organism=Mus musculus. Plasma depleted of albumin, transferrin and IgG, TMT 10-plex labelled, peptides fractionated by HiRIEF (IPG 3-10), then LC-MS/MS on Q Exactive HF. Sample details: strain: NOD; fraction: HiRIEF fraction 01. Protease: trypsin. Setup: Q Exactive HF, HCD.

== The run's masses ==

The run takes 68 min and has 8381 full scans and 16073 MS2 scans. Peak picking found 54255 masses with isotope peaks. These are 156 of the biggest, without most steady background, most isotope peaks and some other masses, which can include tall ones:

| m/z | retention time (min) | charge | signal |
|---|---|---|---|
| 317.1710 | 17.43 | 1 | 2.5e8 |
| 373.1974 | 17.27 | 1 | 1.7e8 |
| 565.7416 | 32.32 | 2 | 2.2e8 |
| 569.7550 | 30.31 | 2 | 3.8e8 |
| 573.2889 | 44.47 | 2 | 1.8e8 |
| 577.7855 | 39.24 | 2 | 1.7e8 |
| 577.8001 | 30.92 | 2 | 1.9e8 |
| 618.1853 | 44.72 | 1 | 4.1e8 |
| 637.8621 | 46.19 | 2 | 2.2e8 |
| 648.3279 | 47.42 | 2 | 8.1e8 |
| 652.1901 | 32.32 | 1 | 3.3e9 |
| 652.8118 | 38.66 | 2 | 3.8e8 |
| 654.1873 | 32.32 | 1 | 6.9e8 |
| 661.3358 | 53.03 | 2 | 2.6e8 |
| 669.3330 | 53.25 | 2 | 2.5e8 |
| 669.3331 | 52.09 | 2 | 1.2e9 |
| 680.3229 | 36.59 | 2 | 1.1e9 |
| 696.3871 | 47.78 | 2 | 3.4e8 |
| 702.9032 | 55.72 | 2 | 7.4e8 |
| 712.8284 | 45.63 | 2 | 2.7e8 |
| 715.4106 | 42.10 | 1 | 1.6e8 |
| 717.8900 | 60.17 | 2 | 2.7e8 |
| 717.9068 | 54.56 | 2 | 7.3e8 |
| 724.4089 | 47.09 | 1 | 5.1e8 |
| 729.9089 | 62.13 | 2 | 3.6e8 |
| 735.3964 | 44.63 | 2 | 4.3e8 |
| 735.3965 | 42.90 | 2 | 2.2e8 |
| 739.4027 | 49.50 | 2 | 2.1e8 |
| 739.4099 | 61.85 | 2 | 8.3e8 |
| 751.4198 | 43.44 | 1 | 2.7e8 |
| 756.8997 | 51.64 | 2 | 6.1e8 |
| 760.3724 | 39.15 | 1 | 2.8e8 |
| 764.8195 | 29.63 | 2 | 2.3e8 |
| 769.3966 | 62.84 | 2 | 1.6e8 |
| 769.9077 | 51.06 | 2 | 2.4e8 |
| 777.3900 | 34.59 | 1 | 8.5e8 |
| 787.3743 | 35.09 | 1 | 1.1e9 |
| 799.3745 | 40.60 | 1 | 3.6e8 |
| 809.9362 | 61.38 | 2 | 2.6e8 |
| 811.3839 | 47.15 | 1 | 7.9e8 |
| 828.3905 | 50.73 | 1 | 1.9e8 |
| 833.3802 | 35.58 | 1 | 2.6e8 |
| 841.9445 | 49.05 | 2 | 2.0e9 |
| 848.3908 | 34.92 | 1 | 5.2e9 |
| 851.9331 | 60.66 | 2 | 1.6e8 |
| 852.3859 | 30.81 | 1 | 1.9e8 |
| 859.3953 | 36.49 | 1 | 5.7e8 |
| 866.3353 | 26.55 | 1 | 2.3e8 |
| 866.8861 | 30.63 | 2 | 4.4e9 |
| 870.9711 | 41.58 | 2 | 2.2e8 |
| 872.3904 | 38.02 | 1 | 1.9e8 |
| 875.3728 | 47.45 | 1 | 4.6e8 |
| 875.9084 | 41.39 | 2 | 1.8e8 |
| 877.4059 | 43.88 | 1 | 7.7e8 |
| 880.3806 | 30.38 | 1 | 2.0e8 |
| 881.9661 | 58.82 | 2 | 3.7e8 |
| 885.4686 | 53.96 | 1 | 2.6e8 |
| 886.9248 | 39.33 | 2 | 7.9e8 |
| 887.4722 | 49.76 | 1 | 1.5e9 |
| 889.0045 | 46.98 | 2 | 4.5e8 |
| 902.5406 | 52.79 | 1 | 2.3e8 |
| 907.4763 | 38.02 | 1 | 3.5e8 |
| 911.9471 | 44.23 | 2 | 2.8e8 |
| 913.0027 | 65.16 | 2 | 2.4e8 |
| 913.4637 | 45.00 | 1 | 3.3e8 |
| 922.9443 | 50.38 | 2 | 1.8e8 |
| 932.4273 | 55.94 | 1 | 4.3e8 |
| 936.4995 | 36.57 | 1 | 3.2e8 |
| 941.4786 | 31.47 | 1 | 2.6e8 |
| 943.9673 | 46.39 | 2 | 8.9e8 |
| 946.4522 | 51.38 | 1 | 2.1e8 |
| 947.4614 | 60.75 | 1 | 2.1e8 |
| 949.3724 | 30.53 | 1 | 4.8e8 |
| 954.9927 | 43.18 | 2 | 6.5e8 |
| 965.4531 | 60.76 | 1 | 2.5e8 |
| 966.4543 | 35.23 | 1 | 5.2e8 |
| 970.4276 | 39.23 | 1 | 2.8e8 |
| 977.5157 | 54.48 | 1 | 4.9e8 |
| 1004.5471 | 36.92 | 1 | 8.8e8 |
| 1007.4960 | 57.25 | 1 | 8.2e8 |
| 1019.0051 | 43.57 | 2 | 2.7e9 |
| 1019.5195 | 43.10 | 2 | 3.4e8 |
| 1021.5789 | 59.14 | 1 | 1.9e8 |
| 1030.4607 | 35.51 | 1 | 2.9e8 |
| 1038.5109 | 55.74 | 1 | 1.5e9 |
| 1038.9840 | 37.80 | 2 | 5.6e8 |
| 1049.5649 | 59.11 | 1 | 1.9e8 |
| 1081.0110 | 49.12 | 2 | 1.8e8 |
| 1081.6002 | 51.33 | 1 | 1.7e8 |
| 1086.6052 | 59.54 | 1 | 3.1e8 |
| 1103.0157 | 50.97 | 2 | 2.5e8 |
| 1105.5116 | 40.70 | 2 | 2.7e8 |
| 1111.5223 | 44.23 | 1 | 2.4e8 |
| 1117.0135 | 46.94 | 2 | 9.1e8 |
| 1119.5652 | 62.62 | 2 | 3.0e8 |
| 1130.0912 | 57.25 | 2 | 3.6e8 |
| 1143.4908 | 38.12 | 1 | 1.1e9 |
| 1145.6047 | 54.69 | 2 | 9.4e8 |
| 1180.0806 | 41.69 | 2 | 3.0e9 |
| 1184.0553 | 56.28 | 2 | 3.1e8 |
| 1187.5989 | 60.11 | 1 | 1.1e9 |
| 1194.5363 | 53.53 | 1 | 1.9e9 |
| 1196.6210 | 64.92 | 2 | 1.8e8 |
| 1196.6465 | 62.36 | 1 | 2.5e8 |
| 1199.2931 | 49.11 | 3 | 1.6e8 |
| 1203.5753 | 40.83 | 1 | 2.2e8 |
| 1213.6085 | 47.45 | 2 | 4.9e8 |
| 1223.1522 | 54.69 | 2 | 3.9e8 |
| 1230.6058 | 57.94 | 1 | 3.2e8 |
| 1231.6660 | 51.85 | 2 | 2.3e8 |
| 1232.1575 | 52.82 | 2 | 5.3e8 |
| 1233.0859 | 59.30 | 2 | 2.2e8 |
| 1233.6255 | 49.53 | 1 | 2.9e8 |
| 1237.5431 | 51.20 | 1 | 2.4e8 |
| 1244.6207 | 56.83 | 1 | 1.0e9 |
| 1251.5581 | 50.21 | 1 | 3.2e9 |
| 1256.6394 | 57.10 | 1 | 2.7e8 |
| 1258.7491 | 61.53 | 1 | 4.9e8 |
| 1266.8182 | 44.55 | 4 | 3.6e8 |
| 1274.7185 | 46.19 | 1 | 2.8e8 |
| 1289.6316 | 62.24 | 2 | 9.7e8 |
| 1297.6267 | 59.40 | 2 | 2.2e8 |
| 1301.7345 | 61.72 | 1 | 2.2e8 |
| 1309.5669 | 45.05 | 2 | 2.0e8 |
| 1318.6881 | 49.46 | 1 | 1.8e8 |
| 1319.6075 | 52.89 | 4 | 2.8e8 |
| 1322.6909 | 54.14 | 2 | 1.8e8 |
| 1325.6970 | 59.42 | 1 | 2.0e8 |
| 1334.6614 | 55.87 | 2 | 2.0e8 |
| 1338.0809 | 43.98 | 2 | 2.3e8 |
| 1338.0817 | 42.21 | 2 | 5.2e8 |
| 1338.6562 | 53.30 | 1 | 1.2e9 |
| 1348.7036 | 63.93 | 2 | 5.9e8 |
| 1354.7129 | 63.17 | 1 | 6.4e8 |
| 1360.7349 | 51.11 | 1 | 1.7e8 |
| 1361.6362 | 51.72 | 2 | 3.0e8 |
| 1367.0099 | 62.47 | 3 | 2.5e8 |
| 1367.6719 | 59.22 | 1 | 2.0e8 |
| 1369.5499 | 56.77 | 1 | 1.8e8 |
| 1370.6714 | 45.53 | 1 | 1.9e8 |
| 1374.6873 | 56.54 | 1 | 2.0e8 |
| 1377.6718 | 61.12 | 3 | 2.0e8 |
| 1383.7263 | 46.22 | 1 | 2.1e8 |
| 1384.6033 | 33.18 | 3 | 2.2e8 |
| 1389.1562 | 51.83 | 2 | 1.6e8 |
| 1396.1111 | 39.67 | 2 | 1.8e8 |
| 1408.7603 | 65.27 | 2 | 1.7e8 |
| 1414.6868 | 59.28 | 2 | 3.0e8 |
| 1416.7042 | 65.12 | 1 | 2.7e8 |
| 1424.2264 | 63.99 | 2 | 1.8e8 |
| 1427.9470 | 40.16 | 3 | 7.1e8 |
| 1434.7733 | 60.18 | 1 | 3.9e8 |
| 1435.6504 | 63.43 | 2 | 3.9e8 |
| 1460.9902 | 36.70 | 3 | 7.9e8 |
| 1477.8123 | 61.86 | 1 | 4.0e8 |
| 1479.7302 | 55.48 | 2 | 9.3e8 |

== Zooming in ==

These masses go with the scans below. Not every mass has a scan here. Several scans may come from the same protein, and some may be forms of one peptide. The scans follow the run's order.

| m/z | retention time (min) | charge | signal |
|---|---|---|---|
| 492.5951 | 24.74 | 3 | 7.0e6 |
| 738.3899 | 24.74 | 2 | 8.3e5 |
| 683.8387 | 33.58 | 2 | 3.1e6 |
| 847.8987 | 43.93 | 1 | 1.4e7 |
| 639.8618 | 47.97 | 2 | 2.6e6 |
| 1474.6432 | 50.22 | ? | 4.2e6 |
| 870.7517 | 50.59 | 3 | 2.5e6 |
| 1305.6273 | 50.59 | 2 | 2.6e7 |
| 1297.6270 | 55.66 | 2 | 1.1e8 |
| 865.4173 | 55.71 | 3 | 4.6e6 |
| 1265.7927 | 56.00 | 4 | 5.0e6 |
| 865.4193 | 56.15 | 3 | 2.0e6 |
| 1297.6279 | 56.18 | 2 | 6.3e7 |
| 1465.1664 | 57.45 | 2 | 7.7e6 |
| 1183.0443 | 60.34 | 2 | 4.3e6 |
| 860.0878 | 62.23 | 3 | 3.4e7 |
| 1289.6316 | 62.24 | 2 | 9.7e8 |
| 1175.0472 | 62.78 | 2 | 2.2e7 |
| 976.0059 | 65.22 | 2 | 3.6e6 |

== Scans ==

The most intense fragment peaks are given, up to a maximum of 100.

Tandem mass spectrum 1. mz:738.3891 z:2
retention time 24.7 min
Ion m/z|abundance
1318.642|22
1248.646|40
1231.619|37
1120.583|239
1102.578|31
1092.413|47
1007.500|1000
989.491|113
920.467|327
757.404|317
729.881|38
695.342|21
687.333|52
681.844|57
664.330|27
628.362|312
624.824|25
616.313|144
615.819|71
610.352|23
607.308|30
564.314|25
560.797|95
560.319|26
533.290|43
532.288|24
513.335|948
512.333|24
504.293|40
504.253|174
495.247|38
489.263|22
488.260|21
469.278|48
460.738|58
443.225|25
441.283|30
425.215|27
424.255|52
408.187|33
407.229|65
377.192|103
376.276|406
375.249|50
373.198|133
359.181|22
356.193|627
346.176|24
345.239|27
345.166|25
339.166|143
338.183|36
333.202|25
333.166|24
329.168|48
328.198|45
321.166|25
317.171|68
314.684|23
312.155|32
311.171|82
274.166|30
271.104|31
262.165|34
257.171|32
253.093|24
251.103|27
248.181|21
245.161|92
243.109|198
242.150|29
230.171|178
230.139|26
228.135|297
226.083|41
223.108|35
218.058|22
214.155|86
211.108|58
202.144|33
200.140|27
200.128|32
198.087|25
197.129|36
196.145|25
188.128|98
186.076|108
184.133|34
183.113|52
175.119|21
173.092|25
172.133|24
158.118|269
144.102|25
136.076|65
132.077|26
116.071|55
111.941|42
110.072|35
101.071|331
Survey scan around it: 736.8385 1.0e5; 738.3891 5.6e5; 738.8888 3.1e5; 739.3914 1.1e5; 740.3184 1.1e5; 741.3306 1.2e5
Best hit: LNQISYEDHK[TMT6plex] [confident, 99%]
Source protein: Complement factor B (Cfb, P04186)
Identified fragments: Q immonium = 101.071; H immonium = 110.072; Y immonium = 136.076; a2 = 200.140; b2-NH3 = 211.108; int(QI-CO) = 214.155; int(SY-CO) = 223.108; b2 = 228.135; cleaved tag = 230.171; int(QI) = 242.150; int(NQ) = 243.109; int(SY) = 251.103; int(DH) = 253.093; a3 = 328.198; b3-H2O = 338.183; b3-NH3 = 339.166; b3 = 356.193; y1 = 376.276; a4 = 441.283; int(NQIS) = 443.225; y5++ = 460.738; b4 = 469.278; y6-H2O++ = 495.247; y6++ = 504.253; y2 = 513.335; y7++ = 560.797; y3-H2O = 610.352; y8-H2O++ = 615.819; y8-NH3++ = 616.313; y8++ = 624.824; y3 = 628.362; y9++ = 681.844; parent-NH3++ = 729.881; y4 = 757.404; y5 = 920.467; y6-H2O = 989.491; y6 = 1007.500; y7-H2O = 1102.578; y7 = 1120.583; y8-NH3 = 1231.619; y8 = 1248.646

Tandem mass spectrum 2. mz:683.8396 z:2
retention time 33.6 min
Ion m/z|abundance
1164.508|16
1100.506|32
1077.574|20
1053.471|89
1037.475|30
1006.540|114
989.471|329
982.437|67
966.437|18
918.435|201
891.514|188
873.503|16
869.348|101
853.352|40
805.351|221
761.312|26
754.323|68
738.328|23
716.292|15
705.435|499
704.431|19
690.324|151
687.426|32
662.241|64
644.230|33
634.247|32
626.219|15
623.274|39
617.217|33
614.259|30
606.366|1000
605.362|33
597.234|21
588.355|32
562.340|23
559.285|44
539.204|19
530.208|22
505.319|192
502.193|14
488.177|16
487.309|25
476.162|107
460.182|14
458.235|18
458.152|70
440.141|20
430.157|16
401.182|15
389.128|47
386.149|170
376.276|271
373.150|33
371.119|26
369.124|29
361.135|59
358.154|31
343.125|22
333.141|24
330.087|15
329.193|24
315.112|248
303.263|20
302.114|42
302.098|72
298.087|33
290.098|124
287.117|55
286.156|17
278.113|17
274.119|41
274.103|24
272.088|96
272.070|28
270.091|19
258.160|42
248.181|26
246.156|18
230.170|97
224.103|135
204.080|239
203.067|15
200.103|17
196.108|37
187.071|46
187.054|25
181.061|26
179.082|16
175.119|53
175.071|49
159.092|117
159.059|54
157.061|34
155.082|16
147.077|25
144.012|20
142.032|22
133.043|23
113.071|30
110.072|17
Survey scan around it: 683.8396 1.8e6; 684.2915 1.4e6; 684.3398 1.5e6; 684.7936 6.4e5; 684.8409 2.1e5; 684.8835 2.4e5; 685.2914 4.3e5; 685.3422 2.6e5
Best hit: SSDADWVTEK[TMT6plex] [confident, 99%]
Source protein: Complement factor B (Cfb, P04186)
Identified fragments: a2 = 147.077; b2-H2O = 157.061; W immonium = 159.092; b2 = 175.071; int(DA) = 187.071; int(SD) = 203.067; cleaved tag = 230.170; int(WV-CO) = 258.160; b3-H2O = 272.088; int(SDA) = 274.103; int(DW-CO) = 274.119; int(WV) = 286.156; b3 = 290.098; int(DAD) = 302.098; int(DW) = 302.114; a4 = 333.141; b4-H2O = 343.125; b4 = 361.135; int(ADW) = 373.150; y1 = 376.276; int(SDAD) = 389.128; int(DWV) = 401.182; b5-H2O = 458.152; b5 = 476.162; y2-H2O = 487.309; int(DADW) = 488.177; y2 = 505.319; y3-H2O = 588.355; y3 = 606.366; a6 = 634.247; b6-H2O = 644.230; b6 = 662.241; y4-H2O = 687.426; y4 = 705.435; b7 = 761.312; y5-H2O = 873.503; y5 = 891.514; y6 = 1006.540; y7 = 1077.574

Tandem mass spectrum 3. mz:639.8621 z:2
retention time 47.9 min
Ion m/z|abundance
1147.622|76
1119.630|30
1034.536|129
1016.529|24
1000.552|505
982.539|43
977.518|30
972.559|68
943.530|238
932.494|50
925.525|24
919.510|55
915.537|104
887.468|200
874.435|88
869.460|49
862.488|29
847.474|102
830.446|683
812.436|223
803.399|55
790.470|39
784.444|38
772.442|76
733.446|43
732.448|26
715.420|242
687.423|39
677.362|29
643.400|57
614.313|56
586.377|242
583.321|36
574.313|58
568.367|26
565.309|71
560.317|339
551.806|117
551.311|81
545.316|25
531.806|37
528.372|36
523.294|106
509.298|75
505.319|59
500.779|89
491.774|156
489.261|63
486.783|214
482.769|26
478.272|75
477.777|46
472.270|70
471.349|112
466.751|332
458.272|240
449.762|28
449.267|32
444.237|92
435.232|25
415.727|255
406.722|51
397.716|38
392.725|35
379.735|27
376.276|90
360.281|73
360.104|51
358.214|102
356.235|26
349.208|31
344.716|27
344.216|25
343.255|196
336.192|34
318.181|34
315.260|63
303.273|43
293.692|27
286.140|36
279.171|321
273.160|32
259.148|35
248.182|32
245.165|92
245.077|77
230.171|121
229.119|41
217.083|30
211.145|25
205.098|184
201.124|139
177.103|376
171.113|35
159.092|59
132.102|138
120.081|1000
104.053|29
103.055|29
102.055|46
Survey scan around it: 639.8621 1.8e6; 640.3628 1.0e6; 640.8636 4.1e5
Best hit: LK[TMT6plex]DEDLGFL [confident, 99%]
Source protein: Complement factor B (Cfb, P04186)
Identified fragments: E immonium = 102.055; F immonium = 120.081; y1 = 132.102; int(LG) = 171.113; int(GF-CO) = 177.103; int(DL-CO) = 201.124; int(GF) = 205.098; int(DE-CO) = 217.083; int(DL) = 229.119; cleaved tag = 230.171; int(DE) = 245.077; y2 = 279.171; int(DLG) = 286.140; y3-H2O = 318.181; y3 = 336.192; b4-H2O++ = 349.208; b4++ = 358.214; int(DED) = 360.104; b5-H2O++ = 406.722; b5++ = 415.727; b2 = 471.349; b6++ = 472.270; b7-H2O++ = 491.774; b7++ = 500.779; b8-H2O++ = 565.309; b3-H2O = 568.367; b8++ = 574.313; y8++ = 583.321; b3 = 586.377; a4 = 687.423; b4 = 715.420; b5-H2O = 812.436; b5 = 830.446; a6 = 915.537; b6-H2O = 925.525; b6 = 943.530; a7 = 972.559; b7-H2O = 982.539; b7 = 1000.552; a8 = 1119.630; b8 = 1147.622

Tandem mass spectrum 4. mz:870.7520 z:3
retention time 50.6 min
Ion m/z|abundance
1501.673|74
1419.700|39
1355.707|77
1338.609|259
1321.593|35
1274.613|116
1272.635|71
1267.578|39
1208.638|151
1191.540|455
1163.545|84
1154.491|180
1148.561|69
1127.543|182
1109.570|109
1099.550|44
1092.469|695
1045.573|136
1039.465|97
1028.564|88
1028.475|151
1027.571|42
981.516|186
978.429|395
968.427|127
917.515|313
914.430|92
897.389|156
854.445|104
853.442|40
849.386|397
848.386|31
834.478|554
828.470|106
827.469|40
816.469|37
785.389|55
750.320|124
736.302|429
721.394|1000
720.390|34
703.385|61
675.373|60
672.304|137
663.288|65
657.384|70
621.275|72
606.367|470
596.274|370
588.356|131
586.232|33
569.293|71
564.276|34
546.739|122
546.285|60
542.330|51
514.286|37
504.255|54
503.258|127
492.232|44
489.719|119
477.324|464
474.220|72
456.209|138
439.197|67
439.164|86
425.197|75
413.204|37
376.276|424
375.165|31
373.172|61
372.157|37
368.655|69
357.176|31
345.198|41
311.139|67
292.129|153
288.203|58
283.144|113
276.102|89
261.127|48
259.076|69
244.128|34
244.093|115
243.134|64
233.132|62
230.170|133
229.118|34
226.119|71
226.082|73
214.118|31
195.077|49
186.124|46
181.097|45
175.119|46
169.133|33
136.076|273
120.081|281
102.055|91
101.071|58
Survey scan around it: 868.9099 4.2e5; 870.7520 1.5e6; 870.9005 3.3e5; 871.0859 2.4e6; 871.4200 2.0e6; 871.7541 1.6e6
Best hit: [TMT6plex]-DM[Oxidation]EDLENVFYQM[Oxidation]IDETK[TMT6plex] [confident, 99%]
Source protein: Complement factor B (Cfb, P04186)
Identified fragments: Q immonium = 101.071; E immonium = 102.055; F immonium = 120.081; Y immonium = 136.076; int(NV-CO) = 186.124; int(NV) = 214.118; int(EN-H2O) = 226.082; int(DL) = 229.118; cleaved tag = 230.170; int(M[Oxidation]I-CO) = 233.132; int(LE) = 243.134; int(EN) = 244.093; int(M[Oxidation]I) = 261.127; int(QM[Oxidation]) = 276.102; int(FY-CO) = 283.144; int(YQ) = 292.129; int(FY) = 311.139; b1 = 345.198; int(LEN) = 357.176; y1 = 376.276; int(YQM[Oxidation]) = 439.164; int(FYQ) = 439.197; b2-H2O = 474.220; y2 = 477.324; b2 = 492.232; y7-H2O++ = 546.285; int(FYQM[Oxidation]) = 586.232; y3-H2O = 588.356; y3 = 606.367; b3 = 621.275; b4-CH4SO = 672.304; y4-H2O = 703.385; y4 = 721.394; b4 = 736.302; b5-CH4SO = 785.389; y5-H2O = 816.469; y5 = 834.478; b5 = 849.386; b6-CH4SO = 914.430; y6-CH4SO = 917.515; b6 = 978.429; y6 = 981.516; b7-CH4SO = 1028.475; y7-CH4SO = 1045.573; b7 = 1092.469; y7 = 1109.570; b8-CH4SO = 1127.543; a8 = 1163.545; b8 = 1191.540; y8-CH4SO = 1208.638; y8 = 1272.635; b9-CH4SO = 1274.613; b9-NH3 = 1321.593; b9 = 1338.609; y9-CH4SO = 1355.707; y9 = 1419.700; b10 = 1501.673

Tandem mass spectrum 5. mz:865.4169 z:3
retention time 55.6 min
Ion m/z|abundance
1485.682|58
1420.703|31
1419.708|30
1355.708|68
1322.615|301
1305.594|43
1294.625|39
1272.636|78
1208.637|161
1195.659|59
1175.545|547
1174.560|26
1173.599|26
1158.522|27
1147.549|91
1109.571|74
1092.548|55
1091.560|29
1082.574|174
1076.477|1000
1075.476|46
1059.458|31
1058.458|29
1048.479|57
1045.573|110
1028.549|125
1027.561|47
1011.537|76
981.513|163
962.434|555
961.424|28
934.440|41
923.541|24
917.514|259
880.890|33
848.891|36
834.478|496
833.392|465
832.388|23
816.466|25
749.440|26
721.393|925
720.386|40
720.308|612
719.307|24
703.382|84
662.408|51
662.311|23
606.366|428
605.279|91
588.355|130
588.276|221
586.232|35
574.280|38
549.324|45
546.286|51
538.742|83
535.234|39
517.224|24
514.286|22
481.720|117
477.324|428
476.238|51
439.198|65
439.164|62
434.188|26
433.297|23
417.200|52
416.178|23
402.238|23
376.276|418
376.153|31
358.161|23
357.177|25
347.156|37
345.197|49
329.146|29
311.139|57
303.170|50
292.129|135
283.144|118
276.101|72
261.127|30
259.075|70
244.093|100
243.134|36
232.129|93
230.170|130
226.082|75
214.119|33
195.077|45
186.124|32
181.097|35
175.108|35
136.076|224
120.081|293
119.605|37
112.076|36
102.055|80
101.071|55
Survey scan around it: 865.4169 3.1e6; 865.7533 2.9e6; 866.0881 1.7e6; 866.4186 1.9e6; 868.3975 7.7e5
Relative to scan 4, the neutral mass is about 16.01 Da lighter. The peaks in common include scan 4's y2, y3, y4, y5, y6, y7, y8 and y9. Moved by the same mass: that scan's b2 to 476.238, b3 to 605.279, b4 to 720.308, b5 to 833.392, b6 to 962.434.
Best hit: [TMT6plex]-DMEDLENVFYQM[Oxidation]IDETK[TMT6plex] [confident, 99%]
Source protein: Complement factor B (Cfb, P04186)
Identified fragments: Q immonium = 101.071; E immonium = 102.055; F immonium = 120.081; Y immonium = 136.076; int(NV-CO) = 186.124; int(NV) = 214.119; int(EN-H2O) = 226.082; cleaved tag = 230.170; int(LE) = 243.134; int(EN) = 244.093; int(M[Oxidation]I) = 261.127; int(QM[Oxidation]) = 276.101; int(FY-CO) = 283.144; int(YQ) = 292.129; int(FY) = 311.139; b1 = 345.197; int(LEN) = 357.177; int(EDL) = 358.161; int(M[Oxidation]ID) = 376.153; y1 = 376.276; int(YQM[Oxidation]) = 439.164; int(FYQ) = 439.198; b2 = 476.238; y2 = 477.324; y7-H2O++ = 546.286; int(FYQM[Oxidation]) = 586.232; y3-H2O = 588.355; b3 = 605.279; y3 = 606.366; y4-H2O = 703.382; b4 = 720.308; y4 = 721.393; y5-H2O = 816.466; b5 = 833.392; y5 = 834.478; y6-CH4SO = 917.514; a6 = 934.440; b6 = 962.434; y6 = 981.513; y7-CH4SO = 1045.573; a7 = 1048.479; b7-H2O = 1058.458; b7-NH3 = 1059.458; b7 = 1076.477; y7-H2O = 1091.560; y7-NH3 = 1092.548; y7 = 1109.571; a8 = 1147.549; b8-NH3 = 1158.522; b8 = 1175.545; y8-CH4SO = 1208.637; y8 = 1272.636; a9 = 1294.625; b9-NH3 = 1305.594; b9 = 1322.615; y9-CH4SO = 1355.708; y9 = 1419.708; y9 13C = 1420.703; b10 = 1485.682

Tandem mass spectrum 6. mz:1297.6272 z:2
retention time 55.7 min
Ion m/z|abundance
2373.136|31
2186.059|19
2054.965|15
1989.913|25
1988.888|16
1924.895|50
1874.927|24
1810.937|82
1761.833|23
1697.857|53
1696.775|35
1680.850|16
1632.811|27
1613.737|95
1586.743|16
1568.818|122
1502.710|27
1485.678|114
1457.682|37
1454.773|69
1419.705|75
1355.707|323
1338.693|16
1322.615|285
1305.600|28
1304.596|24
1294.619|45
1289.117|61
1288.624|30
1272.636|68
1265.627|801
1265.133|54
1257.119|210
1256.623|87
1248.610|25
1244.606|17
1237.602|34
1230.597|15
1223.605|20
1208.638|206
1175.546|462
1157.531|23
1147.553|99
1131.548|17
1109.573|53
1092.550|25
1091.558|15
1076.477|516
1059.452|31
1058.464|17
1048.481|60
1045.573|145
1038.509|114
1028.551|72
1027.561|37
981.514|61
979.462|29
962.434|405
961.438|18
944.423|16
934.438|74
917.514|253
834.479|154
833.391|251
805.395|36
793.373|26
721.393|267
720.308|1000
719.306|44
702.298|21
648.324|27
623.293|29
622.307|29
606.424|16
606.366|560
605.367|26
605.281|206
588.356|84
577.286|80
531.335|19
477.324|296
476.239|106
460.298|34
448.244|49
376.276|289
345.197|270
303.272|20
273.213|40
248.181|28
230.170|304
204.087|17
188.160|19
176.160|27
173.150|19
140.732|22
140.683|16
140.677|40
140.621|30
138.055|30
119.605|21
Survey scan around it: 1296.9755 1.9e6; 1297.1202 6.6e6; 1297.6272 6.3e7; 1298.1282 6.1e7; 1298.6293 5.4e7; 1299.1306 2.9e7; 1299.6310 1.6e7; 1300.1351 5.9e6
Same neutral mass as scan 5, in a different charge state and at about the same time. Shared peaks include that scan's y2, y3, y4, y5, y6, y7, y8 and y9.
Best hit: [TMT6plex]-DMEDLENVFYQM[Oxidation]IDETK[TMT6plex] [confident, 99%]
Source protein: Complement factor B (Cfb, P04186)
Identified fragments: cleaved tag = 230.170; b1 = 345.197; y1 = 376.276; a2 = 448.244; y2-NH3 = 460.298; b2 = 476.239; y2 = 477.324; a3 = 577.286; y3-H2O = 588.356; b3 = 605.281; y3 = 606.366; b4-H2O = 702.298; b4 = 720.308; y4 = 721.393; a5 = 805.395; b5 = 833.391; y5 = 834.479; y6-CH4SO = 917.514; a6 = 934.438; b6-H2O = 944.423; b6 = 962.434; y6 = 981.514; y7-CH4SO = 1045.573; a7 = 1048.481; b7-H2O = 1058.464; b7-NH3 = 1059.452; b7 = 1076.477; y7-H2O = 1091.558; y7-NH3 = 1092.550; y7 = 1109.573; a8 = 1147.553; b8-H2O = 1157.531; b8 = 1175.546; y8-CH4SO = 1208.638; parent-CH4SO++ = 1265.627; y8 = 1272.636; parent-H2O++ = 1288.624; parent-NH3++ = 1289.117; a9 = 1294.619; b9-H2O = 1304.596; b9-H2O 13C = 1305.600; b9 = 1322.615; y9-CH4SO = 1355.707; y9 = 1419.705; y10-CH4SO = 1454.773; a10 = 1457.682; b10 = 1485.678; y11-CH4SO = 1568.818; b11 = 1613.737; y11 = 1632.811; b12-CH4SO = 1696.775; y12-CH4SO = 1697.857; y13-CH4SO = 1810.937; y13 = 1874.927; b14-CH4SO = 1924.895; b14 = 1988.888; y16-CH4SO = 2186.059

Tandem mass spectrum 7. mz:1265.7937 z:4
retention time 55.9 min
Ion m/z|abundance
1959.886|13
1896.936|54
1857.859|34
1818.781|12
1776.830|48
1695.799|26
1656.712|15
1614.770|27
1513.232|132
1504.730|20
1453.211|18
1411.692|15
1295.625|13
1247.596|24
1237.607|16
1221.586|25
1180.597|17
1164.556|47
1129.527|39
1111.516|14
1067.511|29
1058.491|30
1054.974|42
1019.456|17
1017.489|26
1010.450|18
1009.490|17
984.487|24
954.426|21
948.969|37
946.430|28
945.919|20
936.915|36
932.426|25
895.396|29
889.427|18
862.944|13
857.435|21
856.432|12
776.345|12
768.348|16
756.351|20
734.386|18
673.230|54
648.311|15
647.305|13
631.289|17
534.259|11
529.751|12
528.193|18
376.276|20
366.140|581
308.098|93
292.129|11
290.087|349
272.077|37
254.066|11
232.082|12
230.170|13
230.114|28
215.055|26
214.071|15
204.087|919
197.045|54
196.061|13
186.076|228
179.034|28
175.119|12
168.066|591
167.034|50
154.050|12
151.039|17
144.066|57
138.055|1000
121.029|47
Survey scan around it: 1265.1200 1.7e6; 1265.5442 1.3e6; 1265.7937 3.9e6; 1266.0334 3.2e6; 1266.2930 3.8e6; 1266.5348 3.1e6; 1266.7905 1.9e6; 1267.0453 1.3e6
Best hit: [TMT6plex]-RALQAVYSMMSWAGDAPPEGWN[Glycan:HexNAc4Hex5NeuGc2]R isolated at M+1 [fairly confident, 90%]
Source protein: Complement factor B (Cfb, P04186)
Identified fragments: ox HexNAc fragment = 138.055; ox HexNAc fragment = 144.066; ox HexNAc-2H2O = 168.066; y1 = 175.119; ox HexNAc-H2O = 186.076; ox HexNAc = 204.087; cleaved tag = 230.170; ox NeuGc-H2O = 290.087; ox NeuGc = 308.098; ox HexHexNAc = 366.140; ox Hex2HexNAc = 528.193; b11++ = 734.386; b13++ = 862.944; b15++ = 948.969; b16++ = 984.487; Y0++ = 1411.692; Y1++ = 1513.232; Y2++ = 1614.770; Y3++ = 1695.799; Y4++ = 1776.830; Y5++ = 1857.859; b15 = 1896.936

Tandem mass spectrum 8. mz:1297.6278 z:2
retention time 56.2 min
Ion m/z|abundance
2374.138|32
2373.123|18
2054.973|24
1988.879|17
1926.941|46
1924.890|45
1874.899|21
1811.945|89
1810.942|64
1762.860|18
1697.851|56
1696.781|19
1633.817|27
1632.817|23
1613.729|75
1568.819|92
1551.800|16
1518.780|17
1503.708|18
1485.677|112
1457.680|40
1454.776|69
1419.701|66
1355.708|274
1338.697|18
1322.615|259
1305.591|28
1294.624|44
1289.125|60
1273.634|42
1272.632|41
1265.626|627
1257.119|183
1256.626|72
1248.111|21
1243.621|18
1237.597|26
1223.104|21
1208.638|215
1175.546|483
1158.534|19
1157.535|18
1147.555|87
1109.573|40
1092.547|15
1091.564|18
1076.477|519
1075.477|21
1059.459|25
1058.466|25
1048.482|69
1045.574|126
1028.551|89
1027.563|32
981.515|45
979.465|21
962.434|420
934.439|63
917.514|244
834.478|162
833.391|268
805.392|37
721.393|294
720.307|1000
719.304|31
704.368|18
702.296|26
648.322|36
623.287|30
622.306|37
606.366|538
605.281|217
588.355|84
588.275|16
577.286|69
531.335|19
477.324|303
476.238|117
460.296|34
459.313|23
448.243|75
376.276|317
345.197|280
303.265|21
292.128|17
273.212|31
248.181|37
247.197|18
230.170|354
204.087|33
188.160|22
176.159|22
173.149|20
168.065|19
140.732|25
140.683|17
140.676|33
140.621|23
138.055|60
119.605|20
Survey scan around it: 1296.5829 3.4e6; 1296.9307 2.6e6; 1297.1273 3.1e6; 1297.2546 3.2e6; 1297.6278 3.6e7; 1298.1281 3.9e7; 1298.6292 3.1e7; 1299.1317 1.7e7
The same precursor as scan 6. Recurring here: scan 6's y3, y4, y5, y6, y7, y8, y9 and y11.
Best hit: [TMT6plex]-DMEDLENVFYQM[Oxidation]IDETK[TMT6plex] [confident, 99%]
Source protein: Complement factor B (Cfb, P04186)
Identified fragments: cleaved tag = 230.170; int(YQ) = 292.128; b1 = 345.197; y1 = 376.276; a2 = 448.243; y2-H2O = 459.313; y2-NH3 = 460.296; b2 = 476.238; y2 = 477.324; a3 = 577.286; y3-H2O = 588.355; b3 = 605.281; y3 = 606.366; b4-H2O = 702.296; y4-NH3 = 704.368; b4 = 720.307; y4 = 721.393; a5 = 805.392; b5 = 833.391; y5 = 834.478; y6-CH4SO = 917.514; a6 = 934.439; b6 = 962.434; y6 = 981.515; y7-CH4SO = 1045.574; a7 = 1048.482; b7-H2O = 1058.466; b7-NH3 = 1059.459; b7 = 1076.477; y7-H2O = 1091.564; y7-NH3 = 1092.547; y7 = 1109.573; a8 = 1147.555; b8-H2O = 1157.535; b8-H2O 13C = 1158.534; b8 = 1175.546; y8-CH4SO = 1208.638; parent-CH4SO++ = 1265.626; y8 = 1272.632; y8 13C = 1273.634; a9 = 1294.624; b9-NH3 = 1305.591; b9 = 1322.615; y9-CH4SO = 1355.708; y9 = 1419.701; y10-CH4SO = 1454.776; a10 = 1457.680; b10 = 1485.677; y10 = 1518.780; y11-CH4SO = 1568.819; b11 = 1613.729; y11 = 1632.817; y11 13C = 1633.817; b12-CH4SO = 1696.781; y12-CH4SO = 1697.851; y13-CH4SO = 1810.942; y13-CH4SO 13C = 1811.945; b14-CH4SO = 1924.890; b14 = 1988.879

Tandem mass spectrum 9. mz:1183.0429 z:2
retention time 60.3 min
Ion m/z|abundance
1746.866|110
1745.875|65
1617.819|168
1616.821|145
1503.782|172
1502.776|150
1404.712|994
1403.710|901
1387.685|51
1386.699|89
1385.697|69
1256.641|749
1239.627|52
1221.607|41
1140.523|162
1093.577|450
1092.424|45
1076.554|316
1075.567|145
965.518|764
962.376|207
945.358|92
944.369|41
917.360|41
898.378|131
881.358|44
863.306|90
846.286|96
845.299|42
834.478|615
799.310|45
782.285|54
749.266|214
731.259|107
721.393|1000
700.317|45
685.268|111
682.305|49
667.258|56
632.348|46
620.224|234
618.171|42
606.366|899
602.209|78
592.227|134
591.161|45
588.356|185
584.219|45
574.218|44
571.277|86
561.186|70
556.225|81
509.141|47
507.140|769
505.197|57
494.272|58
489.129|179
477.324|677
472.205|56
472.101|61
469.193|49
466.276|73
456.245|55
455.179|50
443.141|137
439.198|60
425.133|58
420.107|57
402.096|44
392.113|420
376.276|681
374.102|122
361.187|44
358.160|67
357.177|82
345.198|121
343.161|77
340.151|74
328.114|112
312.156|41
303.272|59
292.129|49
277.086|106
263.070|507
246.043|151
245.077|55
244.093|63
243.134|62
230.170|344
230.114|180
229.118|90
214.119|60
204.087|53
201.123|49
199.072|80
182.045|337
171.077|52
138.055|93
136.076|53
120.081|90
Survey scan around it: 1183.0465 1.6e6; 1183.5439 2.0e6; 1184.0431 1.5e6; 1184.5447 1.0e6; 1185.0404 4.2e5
Relative to scan 5, the neutral mass is about 229.16 Da lighter. Recurring here: that scan's y1, y2, y3, y4 and y5.
Best hit: DM[Oxidation]EDLENVFYQMIDETK[TMT6plex] [confident, 99%]
Source protein: Complement factor B (Cfb, P04186)
Identified fragments: F immonium = 120.081; Y immonium = 136.076; b2-CH4SO = 199.072; int(DL-CO) = 201.123; int(NV) = 214.119; int(DL) = 229.118; cleaved tag = 230.170; int(LE) = 243.134; int(EN) = 244.093; int(ED) = 245.077; b2 = 263.070; int(M[Oxidation]E) = 277.086; int(YQ) = 292.129; b3-CH4SO = 328.114; int(EDL-H2O) = 340.151; int(ENV) = 343.161; int(LEN) = 357.177; int(EDL) = 358.160; int(NVF) = 361.187; b3-H2O = 374.102; y1 = 376.276; b3 = 392.113; int(FYQ) = 439.198; b4-CH4SO = 443.141; int(LENV) = 456.245; int(DLEN) = 472.205; y2 = 477.324; b4-H2O = 489.129; int(M[Oxidation]EDL) = 505.197; b4 = 507.140; b5-CH4SO = 556.225; y3-H2O = 588.356; a5 = 592.227; b5-H2O = 602.209; y3 = 606.366; b5 = 620.224; b6-CH4SO = 685.268; y4 = 721.393; b6-H2O = 731.259; b6 = 749.266; b7-CH4SO = 799.310; y5 = 834.478; b7-H2O = 845.299; b7-NH3 = 846.286; b7 = 863.306; b8-CH4SO = 898.378; b8-H2O = 944.369; b8-NH3 = 945.358; b8 = 962.376; y6 = 965.518; y7-H2O = 1075.567; y7-NH3 = 1076.554; b9-NH3 = 1092.424; y7 = 1093.577; y8 = 1256.641; y9-H2O = 1385.697; y9-H2O 13C = 1386.699; y9 = 1403.710; y9 13C = 1404.712; y10 = 1502.776; y10 13C = 1503.782; y11 = 1616.821; y11 13C = 1617.819; y12 = 1745.875; y12 13C = 1746.866

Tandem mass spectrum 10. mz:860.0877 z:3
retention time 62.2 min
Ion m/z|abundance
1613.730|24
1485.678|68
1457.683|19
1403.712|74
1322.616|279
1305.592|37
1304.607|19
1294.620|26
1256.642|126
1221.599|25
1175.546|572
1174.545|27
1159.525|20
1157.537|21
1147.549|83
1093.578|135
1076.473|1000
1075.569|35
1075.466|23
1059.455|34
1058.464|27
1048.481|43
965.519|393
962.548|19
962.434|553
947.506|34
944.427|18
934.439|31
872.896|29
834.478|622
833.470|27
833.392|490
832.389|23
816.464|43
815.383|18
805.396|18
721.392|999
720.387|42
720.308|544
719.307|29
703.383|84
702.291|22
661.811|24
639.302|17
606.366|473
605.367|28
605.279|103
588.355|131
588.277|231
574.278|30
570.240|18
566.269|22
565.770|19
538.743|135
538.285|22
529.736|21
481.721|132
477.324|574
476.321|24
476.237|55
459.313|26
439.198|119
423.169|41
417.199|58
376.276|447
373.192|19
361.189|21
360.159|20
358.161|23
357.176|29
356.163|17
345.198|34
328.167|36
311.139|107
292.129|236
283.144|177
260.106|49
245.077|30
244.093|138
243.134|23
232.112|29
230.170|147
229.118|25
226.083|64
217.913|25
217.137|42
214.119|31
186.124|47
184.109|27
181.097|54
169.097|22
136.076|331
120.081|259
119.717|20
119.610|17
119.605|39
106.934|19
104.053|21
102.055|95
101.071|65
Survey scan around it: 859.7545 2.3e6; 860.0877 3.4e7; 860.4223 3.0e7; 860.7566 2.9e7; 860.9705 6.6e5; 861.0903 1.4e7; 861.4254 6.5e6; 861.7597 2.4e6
Against scan 5, the neutral mass is about 15.99 Da lighter. Shared peaks include that scan's b8, b9, b10, y1, y2, y3, y4 and y5. Shifted by that mass: that scan's y6 to 965.519, y7 to 1093.578, y8 to 1256.642, y9 to 1403.712.
Best hit: [TMT6plex]-DMEDLENVFYQMIDETK[TMT6plex] [confident, 99%]
Source protein: Complement factor B (Cfb, P04186)
Identified fragments: Q immonium = 101.071; E immonium = 102.055; M immonium = 104.053; F immonium = 120.081; Y immonium = 136.076; int(NV-CO) = 186.124; int(NV) = 214.119; int(EN-H2O) = 226.083; int(DL) = 229.118; cleaved tag = 230.170; int(QM-CO) = 232.112; int(LE) = 243.134; int(EN) = 244.093; int(ED) = 245.077; int(QM) = 260.106; int(FY-CO) = 283.144; int(YQ) = 292.129; int(FY) = 311.139; b1 = 345.198; int(LEN) = 357.176; int(EDL) = 358.161; int(MID) = 360.159; int(NVF) = 361.189; int(QMI) = 373.192; y1 = 376.276; int(YQM) = 423.169; int(FYQ) = 439.198; y2-H2O = 459.313; b2 = 476.237; y2 = 477.324; y7-H2O++ = 538.285; int(FYQM) = 570.240; y3-H2O = 588.355; b3 = 605.279; y3 = 606.366; b4-H2O = 702.291; y4-H2O = 703.383; b4 = 720.308; y4 = 721.392; a5 = 805.396; b5-H2O = 815.383; y5-H2O = 816.464; b5 = 833.392; y5 = 834.478; a6 = 934.439; b6-H2O = 944.427; y6-H2O = 947.506; b6 = 962.434; y6 = 965.519; a7 = 1048.481; b7-H2O = 1058.464; b7-NH3 = 1059.455; y7-H2O = 1075.569; b7 = 1076.473; y7 = 1093.578; a8 = 1147.549; b8-H2O = 1157.537; b8 = 1175.546; y8 = 1256.642; a9 = 1294.620; b9-H2O = 1304.607; b9-NH3 = 1305.592; b9 = 1322.616; y9 = 1403.712; a10 = 1457.683; b10 = 1485.678; b11 = 1613.730

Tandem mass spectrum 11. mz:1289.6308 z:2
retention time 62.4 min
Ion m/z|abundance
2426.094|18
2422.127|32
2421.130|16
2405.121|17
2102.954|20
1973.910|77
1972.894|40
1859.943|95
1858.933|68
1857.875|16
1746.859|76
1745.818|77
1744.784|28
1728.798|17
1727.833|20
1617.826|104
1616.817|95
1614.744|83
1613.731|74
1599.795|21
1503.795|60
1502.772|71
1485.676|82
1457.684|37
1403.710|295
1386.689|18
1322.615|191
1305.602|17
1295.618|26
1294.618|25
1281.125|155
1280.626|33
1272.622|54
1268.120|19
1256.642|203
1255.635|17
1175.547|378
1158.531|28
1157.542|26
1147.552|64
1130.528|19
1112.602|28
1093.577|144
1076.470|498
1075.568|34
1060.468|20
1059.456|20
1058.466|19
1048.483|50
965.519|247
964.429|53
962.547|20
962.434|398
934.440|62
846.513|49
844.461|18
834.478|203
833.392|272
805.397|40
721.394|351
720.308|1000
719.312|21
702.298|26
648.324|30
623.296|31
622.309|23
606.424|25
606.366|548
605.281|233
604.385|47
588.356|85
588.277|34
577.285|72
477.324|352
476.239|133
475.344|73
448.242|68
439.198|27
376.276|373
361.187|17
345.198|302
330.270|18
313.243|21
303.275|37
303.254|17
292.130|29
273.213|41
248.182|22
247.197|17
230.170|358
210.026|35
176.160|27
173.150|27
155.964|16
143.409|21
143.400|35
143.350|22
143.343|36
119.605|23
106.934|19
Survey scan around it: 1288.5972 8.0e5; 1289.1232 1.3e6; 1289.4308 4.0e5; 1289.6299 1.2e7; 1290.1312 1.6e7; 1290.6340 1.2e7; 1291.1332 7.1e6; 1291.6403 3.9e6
Same neutral mass as scan 10, at another charge and at about the same time. The peaks in common include scan 10's y2, y3, y4, y5, y6, y7, y8 and y9.
Best hit: [TMT6plex]-DMEDLENVFYQMIDETK[TMT6plex] [confident, 99%]
Source protein: Complement factor B (Cfb, P04186)
Identified fragments: cleaved tag = 230.170; int(YQ) = 292.130; b1 = 345.198; int(NVF) = 361.187; y1 = 376.276; int(FYQ) = 439.198; a2 = 448.242; b2 = 476.239; y2 = 477.324; a3 = 577.285; y3-H2O = 588.356; b3 = 605.281; y3 = 606.366; b4-H2O = 702.298; b4 = 720.308; y4 = 721.394; a5 = 805.397; b5 = 833.392; y5 = 834.478; a6 = 934.440; b6 = 962.434; y6 = 965.519; a7 = 1048.483; b7-H2O = 1058.466; b7-NH3 = 1059.456; b7-NH3 13C = 1060.468; y7-H2O = 1075.568; b7 = 1076.470; y7 = 1093.577; a8 = 1147.552; b8-H2O = 1157.542; b8 = 1175.547; y8 = 1256.642; parent-H2O++ = 1280.626; parent-NH3++ = 1281.125; a9 = 1294.618; a9 13C = 1295.618; b9 = 1322.615; y9-NH3 = 1386.689; y9 = 1403.710; a10 = 1457.684; b10 = 1485.676; y10 = 1502.772; y11-NH3 = 1599.795; b11 = 1613.731; b11 13C = 1614.744; y11 = 1616.817; y11 13C = 1617.826; b12 = 1744.784; b13 = 1857.875; y13 = 1858.933; y13 13C = 1859.943; b14 = 1972.894; b14 13C = 1973.910

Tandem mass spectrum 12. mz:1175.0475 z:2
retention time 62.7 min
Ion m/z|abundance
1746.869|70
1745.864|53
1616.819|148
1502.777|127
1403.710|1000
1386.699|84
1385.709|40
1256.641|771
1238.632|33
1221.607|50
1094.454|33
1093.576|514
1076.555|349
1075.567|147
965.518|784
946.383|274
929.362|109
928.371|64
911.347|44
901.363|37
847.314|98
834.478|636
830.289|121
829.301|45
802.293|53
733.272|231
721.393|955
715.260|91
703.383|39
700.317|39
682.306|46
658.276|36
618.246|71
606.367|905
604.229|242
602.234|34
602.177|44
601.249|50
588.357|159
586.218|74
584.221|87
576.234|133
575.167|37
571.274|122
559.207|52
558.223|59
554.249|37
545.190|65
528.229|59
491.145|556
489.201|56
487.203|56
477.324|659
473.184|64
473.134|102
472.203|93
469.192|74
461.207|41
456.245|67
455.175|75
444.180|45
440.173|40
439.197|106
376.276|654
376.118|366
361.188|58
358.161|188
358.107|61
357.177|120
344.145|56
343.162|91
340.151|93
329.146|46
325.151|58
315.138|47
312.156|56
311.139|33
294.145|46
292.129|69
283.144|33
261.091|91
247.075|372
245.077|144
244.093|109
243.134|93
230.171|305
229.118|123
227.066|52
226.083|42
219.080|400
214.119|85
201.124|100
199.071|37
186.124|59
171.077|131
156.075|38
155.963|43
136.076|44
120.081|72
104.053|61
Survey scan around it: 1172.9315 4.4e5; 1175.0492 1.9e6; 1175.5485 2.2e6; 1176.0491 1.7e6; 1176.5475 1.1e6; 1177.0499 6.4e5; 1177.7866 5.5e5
Compared with scan 10, this peptide measures about 229.16 Da lighter. The peaks in common include that scan's y2, y3, y4, y5, y6, y7, y8 and y9. Shifted by that mass: that scan's b2 to 247.075, b3 to 376.118, b4 to 491.145, b5 to 604.229, b6 to 733.272.
Best hit: DMEDLENVFYQMIDETK[TMT6plex] [confident, 99%]
Source protein: Complement factor B (Cfb, P04186)
Identified fragments: M immonium = 104.053; F immonium = 120.081; Y immonium = 136.076; int(NV-CO) = 186.124; int(DL-CO) = 201.124; int(NV) = 214.119; a2 = 219.080; int(EN-H2O) = 226.083; int(ED-H2O) = 227.066; int(DL) = 229.118; cleaved tag = 230.171; int(LE) = 243.134; int(EN) = 244.093; int(ED) = 245.077; b2 = 247.075; int(ME) = 261.091; int(FY-CO) = 283.144; int(YQ) = 292.129; int(FY) = 311.139; int(ENV-H2O) = 325.151; int(EDL-H2O) = 340.151; int(ENV) = 343.162; int(LEN) = 357.177; b3-H2O = 358.107; int(EDL) = 358.161; int(NVF) = 361.188; b3 = 376.118; y1 = 376.276; int(FYQ) = 439.197; int(LENV) = 456.245; int(DLEN) = 472.203; b4-H2O = 473.134; y2 = 477.324; int(EDLE) = 487.203; int(MEDL) = 489.201; b4 = 491.145; a5 = 576.234; b5-H2O = 586.218; y3-H2O = 588.357; b5 = 604.229; y3 = 606.367; y4-H2O = 703.383; b6-H2O = 715.260; y4 = 721.393; b6 = 733.272; b7-H2O = 829.301; b7-NH3 = 830.289; y5 = 834.478; b7 = 847.314; b8-H2O = 928.371; b8-NH3 = 929.362; b8 = 946.383; y6 = 965.518; y7-H2O = 1075.567; y7-NH3 = 1076.555; y7 = 1093.576; y8-H2O = 1238.632; y8 = 1256.641; y9-H2O = 1385.709; y9 = 1403.710; y10 = 1502.777; y11 = 1616.819; y12 = 1745.864; y12 13C = 1746.869

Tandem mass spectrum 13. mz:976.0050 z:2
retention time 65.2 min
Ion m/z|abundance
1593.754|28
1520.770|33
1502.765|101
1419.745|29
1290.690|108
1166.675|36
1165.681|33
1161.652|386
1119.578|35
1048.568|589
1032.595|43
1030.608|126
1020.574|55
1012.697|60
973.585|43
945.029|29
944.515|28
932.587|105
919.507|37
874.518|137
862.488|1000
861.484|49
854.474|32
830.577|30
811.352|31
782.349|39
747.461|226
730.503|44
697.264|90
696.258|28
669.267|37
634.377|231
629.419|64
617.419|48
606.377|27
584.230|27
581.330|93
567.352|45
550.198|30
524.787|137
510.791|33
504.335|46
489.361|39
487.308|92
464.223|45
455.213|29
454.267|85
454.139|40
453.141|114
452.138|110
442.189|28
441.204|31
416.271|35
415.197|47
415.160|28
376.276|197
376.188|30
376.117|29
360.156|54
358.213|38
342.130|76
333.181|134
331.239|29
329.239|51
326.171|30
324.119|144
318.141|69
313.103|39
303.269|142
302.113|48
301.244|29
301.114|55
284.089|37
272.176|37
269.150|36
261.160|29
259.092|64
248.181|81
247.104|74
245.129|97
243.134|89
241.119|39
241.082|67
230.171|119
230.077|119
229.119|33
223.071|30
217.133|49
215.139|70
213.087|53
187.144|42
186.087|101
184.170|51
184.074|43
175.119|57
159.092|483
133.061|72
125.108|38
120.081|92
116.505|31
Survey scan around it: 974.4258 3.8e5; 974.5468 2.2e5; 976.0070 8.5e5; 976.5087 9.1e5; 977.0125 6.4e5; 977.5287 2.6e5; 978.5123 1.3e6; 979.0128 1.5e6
Best hit: [TMT6plex]-VSAFIDWIEETIANN [confident, 99%]
Source protein: Chymotrypsin-like elastase family member 3B (Cela3b, Q9CQ52)
Identified fragments: F immonium = 120.081; y1 = 133.061; W immonium = 159.092; int(AN) = 186.087; int(TI-CO) = 187.144; int(TI) = 215.139; int(ID) = 229.119; y2-NH3 = 230.077; cleaved tag = 230.171; int(EE-H2O) = 241.082; int(IE) = 243.134; y2 = 247.104; int(EE) = 259.092; int(FI) = 261.160; y3-NH3 = 301.114; a1 = 301.244; int(DW) = 302.113; y3 = 318.141; b1 = 329.239; int(FID) = 376.188; int(IDW) = 415.197; b2 = 416.271; b3 = 487.308; b4 = 634.377; b5 = 747.461; b6 = 862.488; a7 = 1020.574; b7 = 1048.568; b8 = 1161.652; b9 = 1290.690; b10 = 1419.745; b11-H2O = 1502.765

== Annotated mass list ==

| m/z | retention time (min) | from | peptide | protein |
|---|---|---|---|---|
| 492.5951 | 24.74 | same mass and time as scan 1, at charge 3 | LNQISYEDHK[TMT6plex] | Cfb |
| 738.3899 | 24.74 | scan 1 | LNQISYEDHK[TMT6plex] | Cfb |
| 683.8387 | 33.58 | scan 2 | SSDADWVTEK[TMT6plex] | Cfb |
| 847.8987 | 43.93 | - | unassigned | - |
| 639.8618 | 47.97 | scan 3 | LK[TMT6plex]DEDLGFL | Cfb |
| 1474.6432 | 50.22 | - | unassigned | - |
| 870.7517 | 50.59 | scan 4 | [TMT6plex]-DM[Oxidation]EDLENVFYQM[Oxidation]IDETK[TMT6plex] | Cfb |
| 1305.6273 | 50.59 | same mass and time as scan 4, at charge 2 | [TMT6plex]-DM[Oxidation]EDLENVFYQM[Oxidation]IDETK[TMT6plex] | Cfb |
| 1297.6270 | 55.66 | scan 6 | [TMT6plex]-DMEDLENVFYQM[Oxidation]IDETK[TMT6plex] | Cfb |
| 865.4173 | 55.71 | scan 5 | [TMT6plex]-DMEDLENVFYQM[Oxidation]IDETK[TMT6plex] | Cfb |
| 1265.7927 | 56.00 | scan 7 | [TMT6plex]-RALQAVYSMMSWAGDAPPEGWN[Glycan:HexNAc4Hex5NeuGc2]R isolated at M+1 | Cfb |
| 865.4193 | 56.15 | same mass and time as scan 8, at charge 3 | [TMT6plex]-DMEDLENVFYQM[Oxidation]IDETK[TMT6plex] | Cfb |
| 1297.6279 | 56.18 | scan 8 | [TMT6plex]-DMEDLENVFYQM[Oxidation]IDETK[TMT6plex] | Cfb |
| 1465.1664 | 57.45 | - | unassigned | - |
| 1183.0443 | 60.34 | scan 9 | DM[Oxidation]EDLENVFYQMIDETK[TMT6plex] | Cfb |
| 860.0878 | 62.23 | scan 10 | [TMT6plex]-DMEDLENVFYQMIDETK[TMT6plex] | Cfb |
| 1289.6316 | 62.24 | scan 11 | [TMT6plex]-DMEDLENVFYQMIDETK[TMT6plex] | Cfb |
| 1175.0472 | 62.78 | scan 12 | DMEDLENVFYQMIDETK[TMT6plex] | Cfb |
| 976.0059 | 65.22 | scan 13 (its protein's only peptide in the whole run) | [TMT6plex]-VSAFIDWIEETIANN | Cela3b (rests on one peptide) |

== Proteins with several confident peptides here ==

- Scans 1, 2, 3, 4, 5, 6, 7, 8, 9, 10, 11 and 12: 5 peptides of Complement factor B (Cfb, P04186). These scans cover residues 326-345, 354-376, 454-470 and 753-761 of its 761 residues.